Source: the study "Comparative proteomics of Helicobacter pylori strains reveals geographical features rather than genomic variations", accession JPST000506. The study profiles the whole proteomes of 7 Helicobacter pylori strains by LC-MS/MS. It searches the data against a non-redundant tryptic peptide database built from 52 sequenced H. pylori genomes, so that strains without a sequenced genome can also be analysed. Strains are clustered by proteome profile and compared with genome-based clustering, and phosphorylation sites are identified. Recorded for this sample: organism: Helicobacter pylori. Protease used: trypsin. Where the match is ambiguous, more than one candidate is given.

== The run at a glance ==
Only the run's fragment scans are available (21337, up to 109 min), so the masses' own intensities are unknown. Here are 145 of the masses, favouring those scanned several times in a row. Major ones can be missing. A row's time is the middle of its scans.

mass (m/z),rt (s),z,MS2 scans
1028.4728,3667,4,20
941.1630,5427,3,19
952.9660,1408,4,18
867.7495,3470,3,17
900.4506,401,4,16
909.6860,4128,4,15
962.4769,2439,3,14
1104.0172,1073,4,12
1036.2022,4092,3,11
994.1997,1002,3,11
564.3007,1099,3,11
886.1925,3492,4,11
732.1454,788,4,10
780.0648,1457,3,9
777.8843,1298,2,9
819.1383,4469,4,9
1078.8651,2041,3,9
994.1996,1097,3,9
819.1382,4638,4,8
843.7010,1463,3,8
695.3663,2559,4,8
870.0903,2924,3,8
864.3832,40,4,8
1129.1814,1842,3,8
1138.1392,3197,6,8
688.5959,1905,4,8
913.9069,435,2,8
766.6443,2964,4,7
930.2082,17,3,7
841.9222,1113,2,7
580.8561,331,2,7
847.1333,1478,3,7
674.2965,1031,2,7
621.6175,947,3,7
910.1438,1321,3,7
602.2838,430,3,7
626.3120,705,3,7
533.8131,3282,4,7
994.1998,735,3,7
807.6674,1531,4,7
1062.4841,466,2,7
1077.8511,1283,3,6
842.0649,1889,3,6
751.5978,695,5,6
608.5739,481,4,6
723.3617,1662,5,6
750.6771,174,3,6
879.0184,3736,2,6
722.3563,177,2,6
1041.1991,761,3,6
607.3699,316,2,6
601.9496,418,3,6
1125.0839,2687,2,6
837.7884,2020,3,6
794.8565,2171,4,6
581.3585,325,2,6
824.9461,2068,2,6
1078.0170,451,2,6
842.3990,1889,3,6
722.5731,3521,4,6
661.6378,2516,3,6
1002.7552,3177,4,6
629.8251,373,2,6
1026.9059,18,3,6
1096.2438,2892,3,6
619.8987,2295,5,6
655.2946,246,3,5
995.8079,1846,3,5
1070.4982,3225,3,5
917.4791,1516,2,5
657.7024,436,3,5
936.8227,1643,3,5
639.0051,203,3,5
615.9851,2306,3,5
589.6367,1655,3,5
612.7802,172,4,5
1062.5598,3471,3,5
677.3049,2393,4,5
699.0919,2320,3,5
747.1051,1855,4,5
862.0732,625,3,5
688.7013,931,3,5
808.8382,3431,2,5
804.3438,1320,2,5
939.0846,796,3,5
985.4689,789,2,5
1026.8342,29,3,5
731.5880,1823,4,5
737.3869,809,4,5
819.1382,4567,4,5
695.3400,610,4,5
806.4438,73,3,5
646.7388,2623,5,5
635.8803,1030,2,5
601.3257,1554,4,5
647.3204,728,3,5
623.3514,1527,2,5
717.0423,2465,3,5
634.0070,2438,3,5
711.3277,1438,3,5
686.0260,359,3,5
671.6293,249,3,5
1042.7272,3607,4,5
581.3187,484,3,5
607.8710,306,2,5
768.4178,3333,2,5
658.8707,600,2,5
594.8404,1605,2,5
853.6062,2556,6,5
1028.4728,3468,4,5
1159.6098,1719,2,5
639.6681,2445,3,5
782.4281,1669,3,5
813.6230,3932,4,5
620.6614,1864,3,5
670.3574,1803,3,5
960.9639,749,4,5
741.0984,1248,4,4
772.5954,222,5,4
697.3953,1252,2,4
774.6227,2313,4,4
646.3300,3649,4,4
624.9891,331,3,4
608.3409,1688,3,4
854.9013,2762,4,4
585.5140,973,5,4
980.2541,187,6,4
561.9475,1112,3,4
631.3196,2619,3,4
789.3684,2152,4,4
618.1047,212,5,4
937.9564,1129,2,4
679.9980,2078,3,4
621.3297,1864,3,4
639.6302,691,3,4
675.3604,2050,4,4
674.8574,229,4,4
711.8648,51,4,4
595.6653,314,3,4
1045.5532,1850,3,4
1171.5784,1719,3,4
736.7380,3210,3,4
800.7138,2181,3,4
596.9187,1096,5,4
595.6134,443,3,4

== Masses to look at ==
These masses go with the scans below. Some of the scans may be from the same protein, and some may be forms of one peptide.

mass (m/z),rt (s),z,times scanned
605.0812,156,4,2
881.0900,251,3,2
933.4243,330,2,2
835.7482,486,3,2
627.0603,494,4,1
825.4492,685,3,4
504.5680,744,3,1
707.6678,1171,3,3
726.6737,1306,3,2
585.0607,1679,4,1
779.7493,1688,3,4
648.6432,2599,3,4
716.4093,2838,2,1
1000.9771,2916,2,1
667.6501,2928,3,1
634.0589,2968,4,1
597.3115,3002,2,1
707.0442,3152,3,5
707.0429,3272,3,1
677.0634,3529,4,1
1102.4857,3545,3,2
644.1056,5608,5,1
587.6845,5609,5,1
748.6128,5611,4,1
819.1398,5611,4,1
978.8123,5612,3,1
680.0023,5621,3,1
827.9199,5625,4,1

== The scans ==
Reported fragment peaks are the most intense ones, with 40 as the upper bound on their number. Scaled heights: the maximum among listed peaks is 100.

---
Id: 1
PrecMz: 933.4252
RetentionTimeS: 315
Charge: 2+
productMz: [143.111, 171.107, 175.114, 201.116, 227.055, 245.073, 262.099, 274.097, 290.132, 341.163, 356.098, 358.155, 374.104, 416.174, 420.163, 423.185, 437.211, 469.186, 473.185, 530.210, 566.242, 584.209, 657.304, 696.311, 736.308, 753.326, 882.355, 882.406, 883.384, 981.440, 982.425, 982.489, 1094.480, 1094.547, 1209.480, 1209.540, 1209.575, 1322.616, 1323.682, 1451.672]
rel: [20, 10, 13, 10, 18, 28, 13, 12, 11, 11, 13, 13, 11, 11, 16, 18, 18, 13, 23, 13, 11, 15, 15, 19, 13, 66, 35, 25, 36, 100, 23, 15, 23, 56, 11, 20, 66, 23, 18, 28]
Annotated peaks: 1451.672 [y12] | 245.073 [b2 +DE] | 358.155 [b3 +I] | 530.210 [b5 +GD] | 696.311 [b7-H2O]
Assignment: DEIGDLANEFDNC(+57.02)ILK
Confidence: very low, 35%

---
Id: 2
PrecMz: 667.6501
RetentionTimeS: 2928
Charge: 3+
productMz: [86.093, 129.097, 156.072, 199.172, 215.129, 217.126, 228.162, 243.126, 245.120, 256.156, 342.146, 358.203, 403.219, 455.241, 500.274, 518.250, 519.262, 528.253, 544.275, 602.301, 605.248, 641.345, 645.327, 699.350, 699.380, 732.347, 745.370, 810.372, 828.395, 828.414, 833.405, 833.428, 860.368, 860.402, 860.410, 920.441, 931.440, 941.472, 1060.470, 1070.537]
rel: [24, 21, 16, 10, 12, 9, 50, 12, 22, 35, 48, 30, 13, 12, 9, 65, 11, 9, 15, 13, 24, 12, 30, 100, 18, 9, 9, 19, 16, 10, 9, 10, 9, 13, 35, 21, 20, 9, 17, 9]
Annotated peaks: 156.072 [y1 +H] | 342.146 [y2 +W] | 455.241 [y3 +L] | 602.301 [y4 +F] | 699.350 [y5 +P] | 828.395 [y6 +E] | 941.472 [y7 +I] | 1070.537 [y8 +E] | 518.250 [b4] | 745.370 [b6 +LN] | 860.410 [b7 +D] | 931.440 [b8 +A] | 1060.470 [b9 +E] | 810.372 [y6-H2O] | 86.093 [immonium L/I]
Assignment: (+57.02)-VVFDLNDAEIEPFLWH
Confidence: low, 40%

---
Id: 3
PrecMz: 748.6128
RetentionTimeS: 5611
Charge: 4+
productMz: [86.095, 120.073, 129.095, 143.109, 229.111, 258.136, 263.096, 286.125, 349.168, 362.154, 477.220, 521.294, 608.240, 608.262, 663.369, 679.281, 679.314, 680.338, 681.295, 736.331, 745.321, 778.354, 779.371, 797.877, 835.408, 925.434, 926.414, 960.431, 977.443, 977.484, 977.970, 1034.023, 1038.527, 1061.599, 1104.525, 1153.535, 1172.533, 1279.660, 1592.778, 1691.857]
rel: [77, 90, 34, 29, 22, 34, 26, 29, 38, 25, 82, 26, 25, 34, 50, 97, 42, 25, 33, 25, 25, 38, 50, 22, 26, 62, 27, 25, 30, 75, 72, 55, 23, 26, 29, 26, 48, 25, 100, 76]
Annotated peaks: no ion series assigned
Assignment: unidentified

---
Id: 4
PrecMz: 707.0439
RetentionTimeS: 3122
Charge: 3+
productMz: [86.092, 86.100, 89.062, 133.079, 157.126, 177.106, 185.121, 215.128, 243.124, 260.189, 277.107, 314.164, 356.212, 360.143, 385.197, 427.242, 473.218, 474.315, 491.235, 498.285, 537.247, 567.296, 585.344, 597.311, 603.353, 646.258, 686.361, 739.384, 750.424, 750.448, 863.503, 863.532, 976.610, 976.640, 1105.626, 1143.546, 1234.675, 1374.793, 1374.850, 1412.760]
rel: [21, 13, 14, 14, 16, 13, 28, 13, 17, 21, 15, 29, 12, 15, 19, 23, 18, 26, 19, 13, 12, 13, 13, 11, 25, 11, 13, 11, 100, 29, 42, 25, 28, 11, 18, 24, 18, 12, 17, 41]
Annotated peaks: 750.448 [y6] | 863.532 [y7 +L] | 976.610 [y8 +L] | 1105.626 [y9 +E] | 1234.675 [y10 +E] | 314.164 [b3 +ALE] | 498.285 [b5 +LA] | 686.361 [b7 +ST] | 1143.546 [b11] | 739.384 [b8-H2O]
Assignment: ALELASTAQEELLFETILK
Confidence: fairly high, 90%

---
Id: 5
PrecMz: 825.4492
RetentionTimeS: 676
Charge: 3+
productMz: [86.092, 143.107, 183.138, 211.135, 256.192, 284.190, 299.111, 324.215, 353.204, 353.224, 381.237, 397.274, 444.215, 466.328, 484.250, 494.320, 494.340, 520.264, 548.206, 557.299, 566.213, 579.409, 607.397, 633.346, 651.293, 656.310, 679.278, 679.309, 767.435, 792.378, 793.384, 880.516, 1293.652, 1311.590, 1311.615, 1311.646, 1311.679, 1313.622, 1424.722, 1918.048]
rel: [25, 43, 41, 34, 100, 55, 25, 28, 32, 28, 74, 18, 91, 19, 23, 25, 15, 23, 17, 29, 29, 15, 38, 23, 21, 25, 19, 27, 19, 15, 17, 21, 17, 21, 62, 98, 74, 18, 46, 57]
Annotated peaks: 520.264 [y5] | 633.346 [y6 +I] | 1311.646 [y12] | 656.310 [y12²⁺] | 1424.722 [y13 +I] | 1918.048 [y18] | 284.190 [b2 +(+57.02)-IL] | 444.215 [b3 +C(+57.02)] | 557.299 [b4 +L] | 767.435 [b6 +PL] | 880.516 [b7 +I] | 397.274 [internal LIGI] | 484.250 [internal LC(+57.02)LP] | 566.213 [internal PEDSH]
Assignment: (+57.02)-ILC(+57.02)LPLIGIIPEDSHIISATNK
Confidence: low, 40%

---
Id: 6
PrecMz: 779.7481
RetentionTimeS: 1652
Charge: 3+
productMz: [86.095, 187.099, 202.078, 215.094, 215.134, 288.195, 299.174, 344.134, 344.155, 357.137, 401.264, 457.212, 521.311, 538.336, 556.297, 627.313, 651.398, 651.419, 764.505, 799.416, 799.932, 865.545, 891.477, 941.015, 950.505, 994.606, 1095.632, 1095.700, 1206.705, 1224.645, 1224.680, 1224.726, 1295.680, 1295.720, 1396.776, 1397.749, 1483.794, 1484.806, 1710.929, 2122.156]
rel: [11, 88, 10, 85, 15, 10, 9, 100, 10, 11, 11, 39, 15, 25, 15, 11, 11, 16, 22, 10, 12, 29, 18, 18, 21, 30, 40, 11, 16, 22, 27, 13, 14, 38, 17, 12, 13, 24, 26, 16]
Annotated peaks: 288.195 [y2 +IR] | 538.336 [y4 +HL] | 651.419 [y5 +L] | 764.505 [y6 +L] | 865.545 [y7 +T] | 994.606 [y8 +E] | 1095.632 [y9 +T] | 1224.680 [y10 +E] | 1295.720 [y11 +A] | 1396.776 [y12 +T] | 1483.794 [y13 +S] | 799.416 [y14²⁺ +N] | 1710.929 [y15 +I] | 891.477 [y16²⁺ +A] | 941.015 [y17²⁺ +V] | 556.297 [b5] | 521.311 [y4-NH3] | 1206.705 [y10-H2O] | 202.078 [internal NS] | 215.134 [internal TL] | 86.095 [immonium L/I]
Assignment: DVEIVAINSTAETETLLHLIR
Confidence: high, 99%

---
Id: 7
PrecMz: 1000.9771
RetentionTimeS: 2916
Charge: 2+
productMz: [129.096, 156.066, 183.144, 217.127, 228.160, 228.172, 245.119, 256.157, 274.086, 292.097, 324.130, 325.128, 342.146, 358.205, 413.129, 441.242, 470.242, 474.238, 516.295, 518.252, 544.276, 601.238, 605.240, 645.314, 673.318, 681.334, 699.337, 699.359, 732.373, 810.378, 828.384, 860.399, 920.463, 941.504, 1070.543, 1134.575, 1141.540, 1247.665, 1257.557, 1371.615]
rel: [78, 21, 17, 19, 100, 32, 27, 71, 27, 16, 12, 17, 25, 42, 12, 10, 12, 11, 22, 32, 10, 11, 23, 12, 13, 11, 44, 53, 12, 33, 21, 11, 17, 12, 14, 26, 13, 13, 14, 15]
Annotated peaks: 699.359 [y5] | 941.504 [y7 +IE] | 1070.543 [y8 +E] | 518.252 [b4] | 860.399 [b7 +LND] | 810.378 [y6-H2O] | 228.172 [a2]
Assignment: (+57.02)-VVFDLNDAEIEPFLWH
Confidence: very low, 35%

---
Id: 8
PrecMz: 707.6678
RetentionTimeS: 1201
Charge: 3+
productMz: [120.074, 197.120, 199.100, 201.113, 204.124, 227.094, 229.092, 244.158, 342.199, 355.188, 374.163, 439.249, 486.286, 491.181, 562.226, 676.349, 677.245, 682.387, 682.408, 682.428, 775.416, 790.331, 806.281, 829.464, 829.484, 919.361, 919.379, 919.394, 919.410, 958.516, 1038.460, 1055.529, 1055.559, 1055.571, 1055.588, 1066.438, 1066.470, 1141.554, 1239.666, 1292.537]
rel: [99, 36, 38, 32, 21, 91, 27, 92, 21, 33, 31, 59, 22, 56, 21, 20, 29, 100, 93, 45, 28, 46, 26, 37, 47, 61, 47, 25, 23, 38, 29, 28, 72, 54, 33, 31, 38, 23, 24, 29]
Annotated peaks: 486.286 [y4] | 682.408 [y6 +PV] | 829.484 [y7 +F] | 958.516 [y8 +E] | 1055.571 [y9 +P] | 790.331 [b7] | 919.379 [b8 +E] | 1066.438 [b9 +F] | 1292.537 [b11 +PE] | 342.199 [internal VIE] | 439.249 [internal PVIE] | 562.226 [internal PMFDA]
Assignment: LPMFDADEFPEFPVIEPK
Confidence: fairly high, 90%

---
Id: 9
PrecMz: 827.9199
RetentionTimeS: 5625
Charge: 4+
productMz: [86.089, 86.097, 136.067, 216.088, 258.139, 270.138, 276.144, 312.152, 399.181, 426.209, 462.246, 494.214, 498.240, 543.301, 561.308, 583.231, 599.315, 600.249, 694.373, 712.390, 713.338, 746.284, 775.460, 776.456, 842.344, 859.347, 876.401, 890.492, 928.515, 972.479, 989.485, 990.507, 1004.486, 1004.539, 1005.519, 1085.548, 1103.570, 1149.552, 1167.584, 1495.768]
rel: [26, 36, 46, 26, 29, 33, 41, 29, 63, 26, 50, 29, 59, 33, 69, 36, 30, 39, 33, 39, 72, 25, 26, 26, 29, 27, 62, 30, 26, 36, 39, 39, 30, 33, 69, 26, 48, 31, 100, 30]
Annotated peaks: 775.460 [y7] | 890.492 [y8 +D] | 1004.539 [y9 +N] | 1167.584 [y10 +Y] | 1495.768 [y13 +TNL] | 713.338 [b6] | 876.401 [b7 +Y] | 989.485 [b8 +L] | 583.231 [b5-NH3] | 972.479 [b8-NH3] | 1085.548 [b9-NH3] | 1103.570 [parent³⁺] | 86.097 [immonium L/I]
Assignment: IENENLYLIPTAEVTLTNLYNDTIVSVEK
Confidence: fairly high, 90%

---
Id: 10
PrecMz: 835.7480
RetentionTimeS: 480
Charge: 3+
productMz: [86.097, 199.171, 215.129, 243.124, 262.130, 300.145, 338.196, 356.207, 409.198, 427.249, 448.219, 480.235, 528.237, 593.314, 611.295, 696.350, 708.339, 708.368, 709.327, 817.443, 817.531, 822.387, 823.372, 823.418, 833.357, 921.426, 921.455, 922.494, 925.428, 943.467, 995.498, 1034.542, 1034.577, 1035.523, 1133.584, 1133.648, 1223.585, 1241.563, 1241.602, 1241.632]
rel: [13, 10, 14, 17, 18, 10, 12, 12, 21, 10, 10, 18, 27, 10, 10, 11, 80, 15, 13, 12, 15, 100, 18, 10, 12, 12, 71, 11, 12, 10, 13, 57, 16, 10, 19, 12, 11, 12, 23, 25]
Annotated peaks: 611.295 [y4] | 708.339 [y5 +P] | 822.387 [y6 +N] | 921.455 [y7 +V] | 1034.542 [y8 +L] | 1241.602 [b12] | 925.428 [b9-NH3] | 995.498 [b10-H2O] | 86.097 [immonium L/I]
Assignment: LIGQTNSPMALDMVLVNPYC(+57.02)LR
Confidence: fairly high, 90%

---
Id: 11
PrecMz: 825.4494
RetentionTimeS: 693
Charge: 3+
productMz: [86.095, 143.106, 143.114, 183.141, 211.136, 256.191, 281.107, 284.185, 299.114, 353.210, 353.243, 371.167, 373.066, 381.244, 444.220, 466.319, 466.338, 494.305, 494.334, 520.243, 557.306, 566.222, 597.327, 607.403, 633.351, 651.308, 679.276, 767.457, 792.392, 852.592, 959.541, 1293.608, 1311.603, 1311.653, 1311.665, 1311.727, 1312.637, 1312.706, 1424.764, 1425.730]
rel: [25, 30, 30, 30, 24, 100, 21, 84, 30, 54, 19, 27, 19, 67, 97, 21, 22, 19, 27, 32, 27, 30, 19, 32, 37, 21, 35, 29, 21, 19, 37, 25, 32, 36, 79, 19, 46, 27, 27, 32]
Annotated peaks: 633.351 [y6] | 1311.653 [y12] | 1424.764 [y13 +I] | 959.541 [y18²⁺] | 444.220 [b3 +(+57.02)-ILC(+57.02)] | 557.306 [b4 +L] | 767.457 [b6 +PL] | 494.334 [internal PLIGI] | 566.222 [internal PEDSH] | 86.095 [immonium L/I]
Assignment: (+57.02)-ILC(+57.02)LPLIGIIPEDSHIISATNK
Confidence: low, 40%

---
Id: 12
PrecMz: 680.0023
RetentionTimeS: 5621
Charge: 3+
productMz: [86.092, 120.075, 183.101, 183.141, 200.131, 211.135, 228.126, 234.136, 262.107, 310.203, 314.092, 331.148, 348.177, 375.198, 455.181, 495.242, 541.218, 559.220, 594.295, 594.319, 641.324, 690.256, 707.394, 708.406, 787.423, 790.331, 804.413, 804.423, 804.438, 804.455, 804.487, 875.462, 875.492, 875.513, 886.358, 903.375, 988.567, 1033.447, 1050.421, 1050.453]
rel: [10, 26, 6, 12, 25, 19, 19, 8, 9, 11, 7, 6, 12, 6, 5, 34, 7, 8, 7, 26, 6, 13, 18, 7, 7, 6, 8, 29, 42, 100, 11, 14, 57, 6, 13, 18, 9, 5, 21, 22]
Annotated peaks: 594.319 [y5] | 707.394 [y6 +L] | 804.455 [y7 +P] | 875.492 [y8 +A] | 988.567 [y9 +L] | 559.220 [b5] | 903.375 [b8 +MVN] | 1050.453 [b9 +F] | 787.423 [y7-NH3] | 455.181 [b4-NH3] | 541.218 [b5-H2O] | 886.358 [b8-NH3] | 375.198 [internal NFL]
Assignment: NLEDSMVNFLAPLVFNSK
Confidence: fairly high, 90%

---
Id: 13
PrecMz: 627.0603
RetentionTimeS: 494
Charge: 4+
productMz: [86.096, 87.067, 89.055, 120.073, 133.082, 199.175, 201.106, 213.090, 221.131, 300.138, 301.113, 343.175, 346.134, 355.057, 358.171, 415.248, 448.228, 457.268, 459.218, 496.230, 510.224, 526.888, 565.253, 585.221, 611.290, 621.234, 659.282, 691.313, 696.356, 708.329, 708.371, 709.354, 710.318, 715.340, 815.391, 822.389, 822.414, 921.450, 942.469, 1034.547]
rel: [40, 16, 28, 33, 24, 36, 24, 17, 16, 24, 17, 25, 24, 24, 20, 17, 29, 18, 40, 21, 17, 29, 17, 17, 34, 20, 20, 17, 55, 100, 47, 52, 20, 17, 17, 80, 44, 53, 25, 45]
The same neutral mass as scan 10, at another charge and at about the same time. Shared peaks include that scan's y4, y6, y7 and y8.
Annotated peaks: 448.228 [y3 +C(+57.02)LR] | 611.290 [y4 +Y] | 822.389 [y6 +NP] | 921.450 [y7 +V] | 1034.547 [y8 +L] | 942.469 [b9] | 691.313 [y5-NH3] | 696.356 [b7-H2O] | 300.138 [internal PMA] | 659.282 [internal PMALDM] | 86.096 [immonium L/I]
Assignment: LIGQTNSPMALDMVLVNPYC(+57.02)LR
Confidence: fairly high, 90%

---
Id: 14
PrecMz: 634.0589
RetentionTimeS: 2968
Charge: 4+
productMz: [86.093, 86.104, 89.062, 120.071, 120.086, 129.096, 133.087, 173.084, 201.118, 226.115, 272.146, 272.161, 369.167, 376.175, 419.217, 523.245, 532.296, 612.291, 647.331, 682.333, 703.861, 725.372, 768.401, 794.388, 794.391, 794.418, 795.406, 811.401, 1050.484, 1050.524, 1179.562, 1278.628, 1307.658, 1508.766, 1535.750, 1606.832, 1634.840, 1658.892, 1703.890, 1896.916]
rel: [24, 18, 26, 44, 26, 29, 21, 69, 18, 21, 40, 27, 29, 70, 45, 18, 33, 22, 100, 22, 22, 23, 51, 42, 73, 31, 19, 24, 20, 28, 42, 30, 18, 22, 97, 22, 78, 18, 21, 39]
Annotated peaks: 725.372 [b7] | 703.861 [b13²⁺] | 1535.750 [b14 +E] | 768.401 [b14²⁺] | 1634.840 [b15 +V] | 1896.916 [b17 +FD] | 201.118 [a2] | 1606.832 [a15] | 86.093 [immonium L/I]
Assignment: IDKPAAEPDRVVDEVFDLFVAMG
Confidence: low, 40%

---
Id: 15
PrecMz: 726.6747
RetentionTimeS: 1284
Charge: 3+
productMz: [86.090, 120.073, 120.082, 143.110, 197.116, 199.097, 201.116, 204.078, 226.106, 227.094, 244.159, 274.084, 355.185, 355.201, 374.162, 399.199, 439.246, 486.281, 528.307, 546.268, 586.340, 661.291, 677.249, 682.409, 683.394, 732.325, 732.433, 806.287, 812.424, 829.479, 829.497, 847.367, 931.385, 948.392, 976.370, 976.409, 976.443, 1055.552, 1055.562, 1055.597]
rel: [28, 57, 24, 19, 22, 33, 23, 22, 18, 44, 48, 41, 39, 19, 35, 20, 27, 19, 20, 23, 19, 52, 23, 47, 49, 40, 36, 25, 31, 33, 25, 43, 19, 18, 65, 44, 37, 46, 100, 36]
Relative to scan 8, the neutral mass is about 57.02 Da heavier. Recurring here: that scan's y4, y6, y7 and y9. Moved by the same mass: scan 8's b7 to 847.367, b8 to 976.409.
Annotated peaks: 244.159 [y2 +PK] | 486.281 [y4 +IE] | 682.409 [y6 +PV] | 829.479 [y7 +F] | 1055.562 [y9 +PE] | 399.199 [b3 +(+57.02)-LPM] | 546.268 [b4 +F] | 661.291 [b5 +D] | 732.325 [b6 +A] | 847.367 [b7 +D] | 976.409 [b8 +E] | 355.201 [y3-H2O] | 677.249 [internal PMFDAD] | 120.082 [immonium F]
Assignment: (+57.02)-LPMFDADEFPEFPVIEPK
Confidence: medium, 75%

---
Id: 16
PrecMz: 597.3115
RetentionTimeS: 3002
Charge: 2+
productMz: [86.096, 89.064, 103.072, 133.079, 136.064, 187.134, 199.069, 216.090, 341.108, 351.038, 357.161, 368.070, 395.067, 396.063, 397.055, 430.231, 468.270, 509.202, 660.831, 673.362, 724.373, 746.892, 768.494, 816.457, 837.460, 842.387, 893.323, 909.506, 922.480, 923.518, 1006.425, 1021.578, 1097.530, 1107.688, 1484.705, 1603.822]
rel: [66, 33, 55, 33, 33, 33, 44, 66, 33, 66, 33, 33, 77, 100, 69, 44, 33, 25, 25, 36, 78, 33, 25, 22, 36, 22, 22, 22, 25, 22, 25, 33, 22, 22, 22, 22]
Annotated peaks: no ion series assigned
Assignment: not identified

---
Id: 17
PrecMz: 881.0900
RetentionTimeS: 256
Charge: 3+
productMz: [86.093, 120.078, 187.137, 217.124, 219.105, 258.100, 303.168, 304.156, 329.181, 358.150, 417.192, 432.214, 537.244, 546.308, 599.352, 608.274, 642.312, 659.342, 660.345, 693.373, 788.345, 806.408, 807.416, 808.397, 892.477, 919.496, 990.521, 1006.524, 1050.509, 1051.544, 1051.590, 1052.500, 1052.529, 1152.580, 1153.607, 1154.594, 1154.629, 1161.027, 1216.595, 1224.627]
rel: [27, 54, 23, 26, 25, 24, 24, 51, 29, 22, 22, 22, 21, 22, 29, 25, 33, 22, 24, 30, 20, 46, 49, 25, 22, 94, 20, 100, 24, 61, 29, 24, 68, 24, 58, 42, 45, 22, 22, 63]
Annotated peaks: 304.156 [y2 +ER] | 432.214 [y3 +Q] | 659.342 [y5 +NI] | 806.408 [y6 +F] | 919.496 [y7 +L] | 1006.524 [y8 +S] | 1153.607 [y9 +F] | 1224.627 [y10 +A] | 642.312 [y5-NH3] | 86.093 [immonium L/I] | 120.078 [immonium F]
Assignment: KN(+0.98)GALISMENGEATAFSLFNIQER
Confidence: low, 45%
Not ruled out: KNGALISMEN(+0.98)GEATAFSLFNIQER [very low, 35%]; KNGALISMENGEATAFSLFNIQER picked at isotope +1 [very low, 10%]

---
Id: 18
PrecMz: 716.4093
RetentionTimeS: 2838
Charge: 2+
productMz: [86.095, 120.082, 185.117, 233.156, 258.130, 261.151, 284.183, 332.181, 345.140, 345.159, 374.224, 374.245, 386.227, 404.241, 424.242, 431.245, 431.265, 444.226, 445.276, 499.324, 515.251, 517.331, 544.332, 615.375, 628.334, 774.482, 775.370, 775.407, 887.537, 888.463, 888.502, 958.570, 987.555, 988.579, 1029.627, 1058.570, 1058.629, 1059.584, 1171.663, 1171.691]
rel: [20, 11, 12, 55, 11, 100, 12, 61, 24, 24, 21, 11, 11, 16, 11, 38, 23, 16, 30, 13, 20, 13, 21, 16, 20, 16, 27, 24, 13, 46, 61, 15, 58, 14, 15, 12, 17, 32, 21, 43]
Annotated peaks: 431.265 [y4] | 615.375 [y6 +AL] | 775.407 [y7 +C(+57.02)] | 987.555 [y9 +VL] | 1171.691 [y11 +LA] | 374.245 [b3 +LFL] | 445.276 [b4 +A] | 888.502 [b8] | 345.159 [internal LC(+57.02)A] | 444.226 [internal AVLC(+57.02)] | 86.095 [immonium L/I] | 120.082 [immonium F]
Assignment: LFLAVLC(+57.02)ALVGQK
Confidence: high, 99%

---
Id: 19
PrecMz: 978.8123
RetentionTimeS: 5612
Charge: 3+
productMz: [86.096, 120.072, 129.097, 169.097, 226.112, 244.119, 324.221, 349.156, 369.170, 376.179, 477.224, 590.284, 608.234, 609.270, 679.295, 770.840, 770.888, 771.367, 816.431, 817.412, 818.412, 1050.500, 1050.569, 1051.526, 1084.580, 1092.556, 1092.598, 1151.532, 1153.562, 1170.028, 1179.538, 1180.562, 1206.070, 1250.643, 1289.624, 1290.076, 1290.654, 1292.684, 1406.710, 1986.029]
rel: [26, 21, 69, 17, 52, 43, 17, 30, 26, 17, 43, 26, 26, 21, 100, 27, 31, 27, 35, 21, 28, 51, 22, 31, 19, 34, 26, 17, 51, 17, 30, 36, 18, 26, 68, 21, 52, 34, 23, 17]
Annotated peaks: 477.224 [y5] | 679.295 [y7 +AM] | 1153.562 [y11] | 1170.028 [y21²⁺] | 1289.624 [y24²⁺ +PAA] | 1406.710 [b13] | 369.170 [internal PAAE] | 376.179 [internal EVF] | 86.096 [immonium L/I]
Assignment: IDKPAAEPDRVVDEVFDLFVAMGASDK
Confidence: low, 60%

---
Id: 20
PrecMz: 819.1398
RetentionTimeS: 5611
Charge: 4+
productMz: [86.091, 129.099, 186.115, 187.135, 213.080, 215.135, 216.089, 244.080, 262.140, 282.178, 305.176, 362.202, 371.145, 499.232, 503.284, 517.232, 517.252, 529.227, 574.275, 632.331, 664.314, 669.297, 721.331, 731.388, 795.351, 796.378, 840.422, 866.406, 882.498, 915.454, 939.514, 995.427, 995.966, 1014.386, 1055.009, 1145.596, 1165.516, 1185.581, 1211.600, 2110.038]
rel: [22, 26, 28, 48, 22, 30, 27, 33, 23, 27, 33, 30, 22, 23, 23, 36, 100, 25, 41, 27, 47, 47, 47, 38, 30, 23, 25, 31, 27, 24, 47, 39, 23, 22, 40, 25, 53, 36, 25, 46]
Annotated peaks: 305.176 [y3 +GTK] | 517.252 [y5 +PD] | 664.314 [y6 +F] | 795.351 [y7 +M] | 866.406 [y8 +A] | 995.427 [y9 +E] | 215.135 [b2 +TL] | 882.498 [b8] | 1185.581 [b11 +MDG] | 1055.009 [b19²⁺] | 574.275 [y11-H2O²⁺]
Assignment: TLLKPDDVMDGVASMIH(+57.02)EVGIEAMFPDGTK
Confidence: very low, 10%
Not ruled out: TLLK(+57.02)PDDVMDGVASMIHEVGIEAMFPDGTK [very low, 5%]; TLLKPD(+57.02)DVMDGVASMIHEVGIEAMFPDGTK [very low, 5%]; TLLKPDD(+57.02)VMDGVASMIHEVGIEAMFPDGTK [very low, 5%]

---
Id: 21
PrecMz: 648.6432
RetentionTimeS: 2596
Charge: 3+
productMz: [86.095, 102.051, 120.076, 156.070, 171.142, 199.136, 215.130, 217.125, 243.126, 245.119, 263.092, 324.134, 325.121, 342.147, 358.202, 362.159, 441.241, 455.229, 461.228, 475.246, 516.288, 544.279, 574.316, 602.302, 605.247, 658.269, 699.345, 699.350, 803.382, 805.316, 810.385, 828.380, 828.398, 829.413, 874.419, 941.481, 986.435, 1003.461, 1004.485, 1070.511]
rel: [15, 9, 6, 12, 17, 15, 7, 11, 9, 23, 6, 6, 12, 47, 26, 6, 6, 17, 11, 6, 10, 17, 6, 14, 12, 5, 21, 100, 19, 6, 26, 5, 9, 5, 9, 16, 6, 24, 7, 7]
Annotated peaks: 342.147 [y2 +WH] | 455.229 [y3 +L] | 602.302 [y4 +F] | 699.350 [y5 +P] | 828.398 [y6 +E] | 941.481 [y7 +I] | 1070.511 [y8 +E] | 461.228 [b4] | 574.316 [b5 +L] | 803.382 [b7 +ND] | 874.419 [b8 +A] | 1003.461 [b9 +E] | 810.385 [y6-H2O] | 986.435 [b9-NH3] | 475.246 [internal VFDL] | 86.095 [immonium L/I]
Assignment: VVFDLNDAEIEPFLWH
Confidence: fairly high, 90%

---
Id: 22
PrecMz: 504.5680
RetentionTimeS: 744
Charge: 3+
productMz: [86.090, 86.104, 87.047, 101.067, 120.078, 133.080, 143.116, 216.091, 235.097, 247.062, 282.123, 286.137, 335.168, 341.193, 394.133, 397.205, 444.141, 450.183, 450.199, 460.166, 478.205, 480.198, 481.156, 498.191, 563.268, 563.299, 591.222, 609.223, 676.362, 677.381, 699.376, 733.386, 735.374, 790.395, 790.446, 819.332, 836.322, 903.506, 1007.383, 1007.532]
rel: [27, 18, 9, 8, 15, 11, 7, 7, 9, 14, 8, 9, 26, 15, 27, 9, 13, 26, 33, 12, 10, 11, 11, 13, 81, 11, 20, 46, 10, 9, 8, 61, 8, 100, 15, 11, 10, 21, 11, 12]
Annotated peaks: 335.168 [y3 +GMK] | 450.199 [y4 +D] | 676.362 [y6 +LL] | 733.386 [y7 +G] | 790.395 [y8 +G] | 903.506 [y9 +L] | 394.133 [b3 +MDF] | 609.223 [b5 +SQ] | 591.222 [b5-H2O] | 819.332 [b8-NH3] | 286.137 [internal LDG] | 120.078 [immonium F]
Assignment: MDFSQLGGLLDGMK
Confidence: fairly high, 90%

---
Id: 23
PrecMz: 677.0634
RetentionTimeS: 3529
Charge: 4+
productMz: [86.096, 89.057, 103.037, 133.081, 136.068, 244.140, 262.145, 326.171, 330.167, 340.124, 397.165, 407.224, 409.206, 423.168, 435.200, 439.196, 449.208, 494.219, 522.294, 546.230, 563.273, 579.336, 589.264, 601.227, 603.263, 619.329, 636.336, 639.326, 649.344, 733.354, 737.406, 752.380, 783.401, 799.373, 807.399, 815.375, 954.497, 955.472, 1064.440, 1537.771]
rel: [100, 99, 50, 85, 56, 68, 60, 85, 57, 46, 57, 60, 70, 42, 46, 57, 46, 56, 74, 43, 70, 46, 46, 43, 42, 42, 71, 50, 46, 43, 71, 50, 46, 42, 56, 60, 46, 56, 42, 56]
Annotated peaks: 409.206 [y3 +FDK] | 522.294 [y4 +I] | 1537.771 [y14] | 435.200 [b7²⁺] | 86.096 [immonium L/I]
Assignment: FSYNSNRIEGSGLTYGQTAHIFDK
Confidence: low, 45%

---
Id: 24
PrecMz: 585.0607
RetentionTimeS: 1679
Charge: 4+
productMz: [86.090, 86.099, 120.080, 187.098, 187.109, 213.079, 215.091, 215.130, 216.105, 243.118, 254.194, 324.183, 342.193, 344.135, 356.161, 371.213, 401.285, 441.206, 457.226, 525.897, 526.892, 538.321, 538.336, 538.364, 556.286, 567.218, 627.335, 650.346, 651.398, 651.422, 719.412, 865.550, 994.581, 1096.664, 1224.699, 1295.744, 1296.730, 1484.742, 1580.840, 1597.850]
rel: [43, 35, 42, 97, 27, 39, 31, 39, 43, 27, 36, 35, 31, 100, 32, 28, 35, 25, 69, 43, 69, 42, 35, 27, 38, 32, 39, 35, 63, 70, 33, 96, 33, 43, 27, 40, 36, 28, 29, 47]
Same neutral mass as scan 6, in a different charge state and at about the same time. The peaks in common include scan 6's b5, y4, y5, y7, y10 and y11.
Annotated peaks: 401.285 [y3 +LIR] | 538.336 [y4 +H] | 651.422 [y5 +L] | 865.550 [y7 +TL] | 994.581 [y8 +E] | 1224.699 [y10 +ET] | 1295.744 [y11 +A] | 1597.850 [y14 +NST] | 457.226 [b4] | 556.286 [b5 +V] | 627.335 [b6 +A] | 1580.840 [y14-NH3] | 187.109 [a2] | 86.099 [immonium L/I]
Assignment: DVEIVAINSTAETETLLHLIR
Confidence: fairly high, 90%

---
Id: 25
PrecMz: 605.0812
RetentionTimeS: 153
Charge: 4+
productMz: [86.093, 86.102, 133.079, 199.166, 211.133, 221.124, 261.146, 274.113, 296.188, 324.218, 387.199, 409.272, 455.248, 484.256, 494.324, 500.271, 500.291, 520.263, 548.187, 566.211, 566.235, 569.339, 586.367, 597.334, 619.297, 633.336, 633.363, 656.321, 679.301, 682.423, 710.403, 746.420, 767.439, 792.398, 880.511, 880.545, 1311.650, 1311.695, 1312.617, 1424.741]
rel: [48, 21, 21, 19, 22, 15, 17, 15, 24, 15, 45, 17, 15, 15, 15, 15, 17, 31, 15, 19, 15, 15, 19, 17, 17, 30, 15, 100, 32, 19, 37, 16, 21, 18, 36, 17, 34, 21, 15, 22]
Annotated peaks: 520.263 [y5] | 633.363 [y6 +I] | 1311.650 [y12] | 656.321 [y12²⁺] | 1424.741 [y13 +I] | 387.199 [b3 +ILC(+57.02)] | 500.291 [b4 +L] | 597.334 [b5 +P] | 880.545 [b8 +LIG] | 484.256 [internal LC(+57.02)LP] | 679.301 [internal PEDSHI]
Assignment: ILC(+57.02)LPLIGIIPEDSHIISATNK
Confidence: fairly high, 90%

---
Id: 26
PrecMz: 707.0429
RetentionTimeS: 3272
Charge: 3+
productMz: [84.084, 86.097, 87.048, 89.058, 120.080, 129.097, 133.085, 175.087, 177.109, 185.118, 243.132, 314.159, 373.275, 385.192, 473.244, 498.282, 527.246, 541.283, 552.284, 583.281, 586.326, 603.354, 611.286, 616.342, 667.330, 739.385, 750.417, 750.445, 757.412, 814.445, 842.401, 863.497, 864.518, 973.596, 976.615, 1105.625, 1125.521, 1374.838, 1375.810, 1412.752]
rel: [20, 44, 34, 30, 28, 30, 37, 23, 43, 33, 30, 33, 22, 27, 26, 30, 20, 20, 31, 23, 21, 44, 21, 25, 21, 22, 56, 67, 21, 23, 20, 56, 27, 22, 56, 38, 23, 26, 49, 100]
Annotated peaks: 373.275 [y3 +ILK] | 750.445 [y6 +FET] | 976.615 [y8 +LL] | 757.412 [b8] | 86.097 [immonium L/I] | 120.080 [immonium F]
Assignment: ALELASTAQEELLFETILK
Confidence: fairly high, 90%

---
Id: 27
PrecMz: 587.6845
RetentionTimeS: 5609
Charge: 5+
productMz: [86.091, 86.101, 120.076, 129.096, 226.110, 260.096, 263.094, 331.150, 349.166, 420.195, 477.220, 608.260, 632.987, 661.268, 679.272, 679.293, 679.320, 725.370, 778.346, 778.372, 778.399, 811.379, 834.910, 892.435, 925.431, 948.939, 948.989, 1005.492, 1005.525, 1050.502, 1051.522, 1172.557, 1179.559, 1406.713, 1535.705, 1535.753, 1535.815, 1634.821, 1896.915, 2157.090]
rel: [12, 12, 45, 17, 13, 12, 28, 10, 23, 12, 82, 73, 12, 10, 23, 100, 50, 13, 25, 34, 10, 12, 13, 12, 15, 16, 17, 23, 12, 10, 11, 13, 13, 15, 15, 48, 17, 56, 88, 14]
Annotated peaks: 349.166 [y3 +SDK] | 477.220 [y5 +GA] | 608.260 [y6 +M] | 679.320 [y7 +A] | 778.372 [y8 +V] | 925.431 [y9 +F] | 725.370 [b7] | 1406.713 [b13] | 1535.753 [b14 +E] | 1634.821 [b15 +V] | 1896.915 [b17 +FD] | 948.989 [b17²⁺] | 632.987 [b17³⁺] | 1005.525 [b18²⁺ +L] | 2157.090 [b19 +F] | 331.150 [y7-H2O²⁺]
Assignment: IDKPAAEPDRVVDEVFDLFVAMGASDK
Confidence: fairly high, 90%

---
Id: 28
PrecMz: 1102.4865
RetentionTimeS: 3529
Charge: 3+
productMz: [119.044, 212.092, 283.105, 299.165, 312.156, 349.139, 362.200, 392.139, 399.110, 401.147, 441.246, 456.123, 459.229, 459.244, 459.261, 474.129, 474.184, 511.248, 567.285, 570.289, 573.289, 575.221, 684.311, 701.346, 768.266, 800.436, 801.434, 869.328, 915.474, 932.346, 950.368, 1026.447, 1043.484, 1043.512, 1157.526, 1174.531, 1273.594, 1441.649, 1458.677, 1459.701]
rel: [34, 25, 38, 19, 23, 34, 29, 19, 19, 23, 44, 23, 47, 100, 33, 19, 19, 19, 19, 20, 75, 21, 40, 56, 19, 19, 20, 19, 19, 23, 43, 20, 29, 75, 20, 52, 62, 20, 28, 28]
Annotated peaks: no ion series assigned
Assignment: unassigned

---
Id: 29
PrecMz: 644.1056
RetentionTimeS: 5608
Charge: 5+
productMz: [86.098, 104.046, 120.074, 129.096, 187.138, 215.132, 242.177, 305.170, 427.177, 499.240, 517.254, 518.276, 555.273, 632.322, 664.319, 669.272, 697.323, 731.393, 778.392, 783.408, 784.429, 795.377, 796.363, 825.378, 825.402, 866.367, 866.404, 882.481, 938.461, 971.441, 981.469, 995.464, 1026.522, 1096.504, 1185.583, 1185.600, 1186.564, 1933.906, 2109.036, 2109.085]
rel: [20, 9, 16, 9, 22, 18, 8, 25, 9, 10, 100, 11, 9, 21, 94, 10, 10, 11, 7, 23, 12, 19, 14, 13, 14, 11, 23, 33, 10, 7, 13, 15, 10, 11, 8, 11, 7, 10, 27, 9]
Annotated peaks: 517.254 [y5] | 664.319 [y6 +F] | 795.377 [y7 +M] | 866.404 [y8 +A] | 995.464 [y9 +E] | 697.323 [y13²⁺] | 882.481 [b8] | 1185.583 [b11 +MDG] | 1026.522 [b19²⁺] | 2109.036 [b20 +G] | 778.392 [b15-H2O²⁺] | 86.098 [immonium L/I]
Assignment: TLLKPDDVMDGVASMIHEVGIEAMFPDGTK
Confidence: fairly high, 90%

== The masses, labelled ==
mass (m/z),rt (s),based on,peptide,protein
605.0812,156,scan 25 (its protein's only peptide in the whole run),ILC(+57.02)LPLIGIIPEDSHIISATNK,a variant or close relative of minD (rests on one peptide)
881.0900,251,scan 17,KN(+0.98)GALISMENGEATAFSLFNIQER (uncertain),bipA
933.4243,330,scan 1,DEIGDLANEFDNC(+57.02)ILK (only a guess),"arsS, if the peptide is right"
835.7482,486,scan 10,LIGQTNSPMALDMVLVNPYC(+57.02)LR,fliW1
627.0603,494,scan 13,LIGQTNSPMALDMVLVNPYC(+57.02)LR,fliW1
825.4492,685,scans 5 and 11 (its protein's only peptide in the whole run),(+57.02)-ILC(+57.02)LPLIGIIPEDSHIISATNK (only a guess),"a variant or close relative of minD, if the peptide is right (rests on one peptide)"
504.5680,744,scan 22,MDFSQLGGLLDGMK,HP_0035
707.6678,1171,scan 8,LPMFDADEFPEFPVIEPK,a variant or close relative of dnaN
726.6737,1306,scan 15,(+57.02)-LPMFDADEFPEFPVIEPK (uncertain),"a variant or close relative of dnaN, if the peptide is right"
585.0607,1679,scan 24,DVEIVAINSTAETETLLHLIR,gap
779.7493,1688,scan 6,DVEIVAINSTAETETLLHLIR,gap
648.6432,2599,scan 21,VVFDLNDAEIEPFLWH,a variant or close relative of ABC transporter substrate-binding protein (A0AAE7TS00)
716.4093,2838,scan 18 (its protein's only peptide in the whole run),LFLAVLC(+57.02)ALVGQK,Geranyl transferase (A0AB73QQK3) (rests on one peptide)
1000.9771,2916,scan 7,(+57.02)-VVFDLNDAEIEPFLWH (only a guess),"a variant or close relative of ABC transporter substrate-binding protein (A0AAE7TS00), if the peptide is right"
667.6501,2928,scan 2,(+57.02)-VVFDLNDAEIEPFLWH (only a guess),"a variant or close relative of ABC transporter substrate-binding protein (A0AAE7TS00), if the peptide is right"
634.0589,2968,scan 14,IDKPAAEPDRVVDEVFDLFVAMG (only a guess),"bipA, if the peptide is right"
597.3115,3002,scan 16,unlabelled,-
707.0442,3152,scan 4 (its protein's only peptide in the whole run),ALELASTAQEELLFETILK,a variant or close relative of Phosphate acetyltransferase (A0AB74KL00) (rests on one peptide)
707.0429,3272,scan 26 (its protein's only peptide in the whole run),ALELASTAQEELLFETILK,a variant or close relative of Phosphate acetyltransferase (A0AB74KL00) (rests on one peptide)
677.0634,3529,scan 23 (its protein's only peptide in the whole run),FSYNSNRIEGSGLTYGQTAHIFDK (only a guess),"Fido domain-containing protein (O68899), if the peptide is right (rests on one peptide)"
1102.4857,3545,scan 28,unlabelled,-
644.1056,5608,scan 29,TLLKPDDVMDGVASMIHEVGIEAMFPDGTK,ureA
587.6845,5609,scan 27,IDKPAAEPDRVVDEVFDLFVAMGASDK,bipA
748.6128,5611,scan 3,unlabelled,-
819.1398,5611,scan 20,TLLKPDDVMDGVASMIH(+57.02)EVGIEAMFPDGTK (only a guess),"ureA, if the peptide is right"
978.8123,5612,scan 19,IDKPAAEPDRVVDEVFDLFVAMGASDK (uncertain),"bipA, if the peptide is right"
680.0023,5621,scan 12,NLEDSMVNFLAPLVFNSK,fliW1
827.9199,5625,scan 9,IENENLYLIPTAEVTLTNLYNDTIVSVEK,serS

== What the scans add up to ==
- Scans 10, 12 and 13: 2 peptides of Flagellar assembly factor FliW (fliW1, A0AAD1G3J8). These scans cover residues 30-51 and 84-101 of its 135 residues.
- Scans 17 and 27: 2 peptides of Large ribosomal subunit assembly factor BipA (bipA, O25225). These scans cover residues 129-155 and 481-504 of its 599 residues. Scans 14 and 19 may belong here too.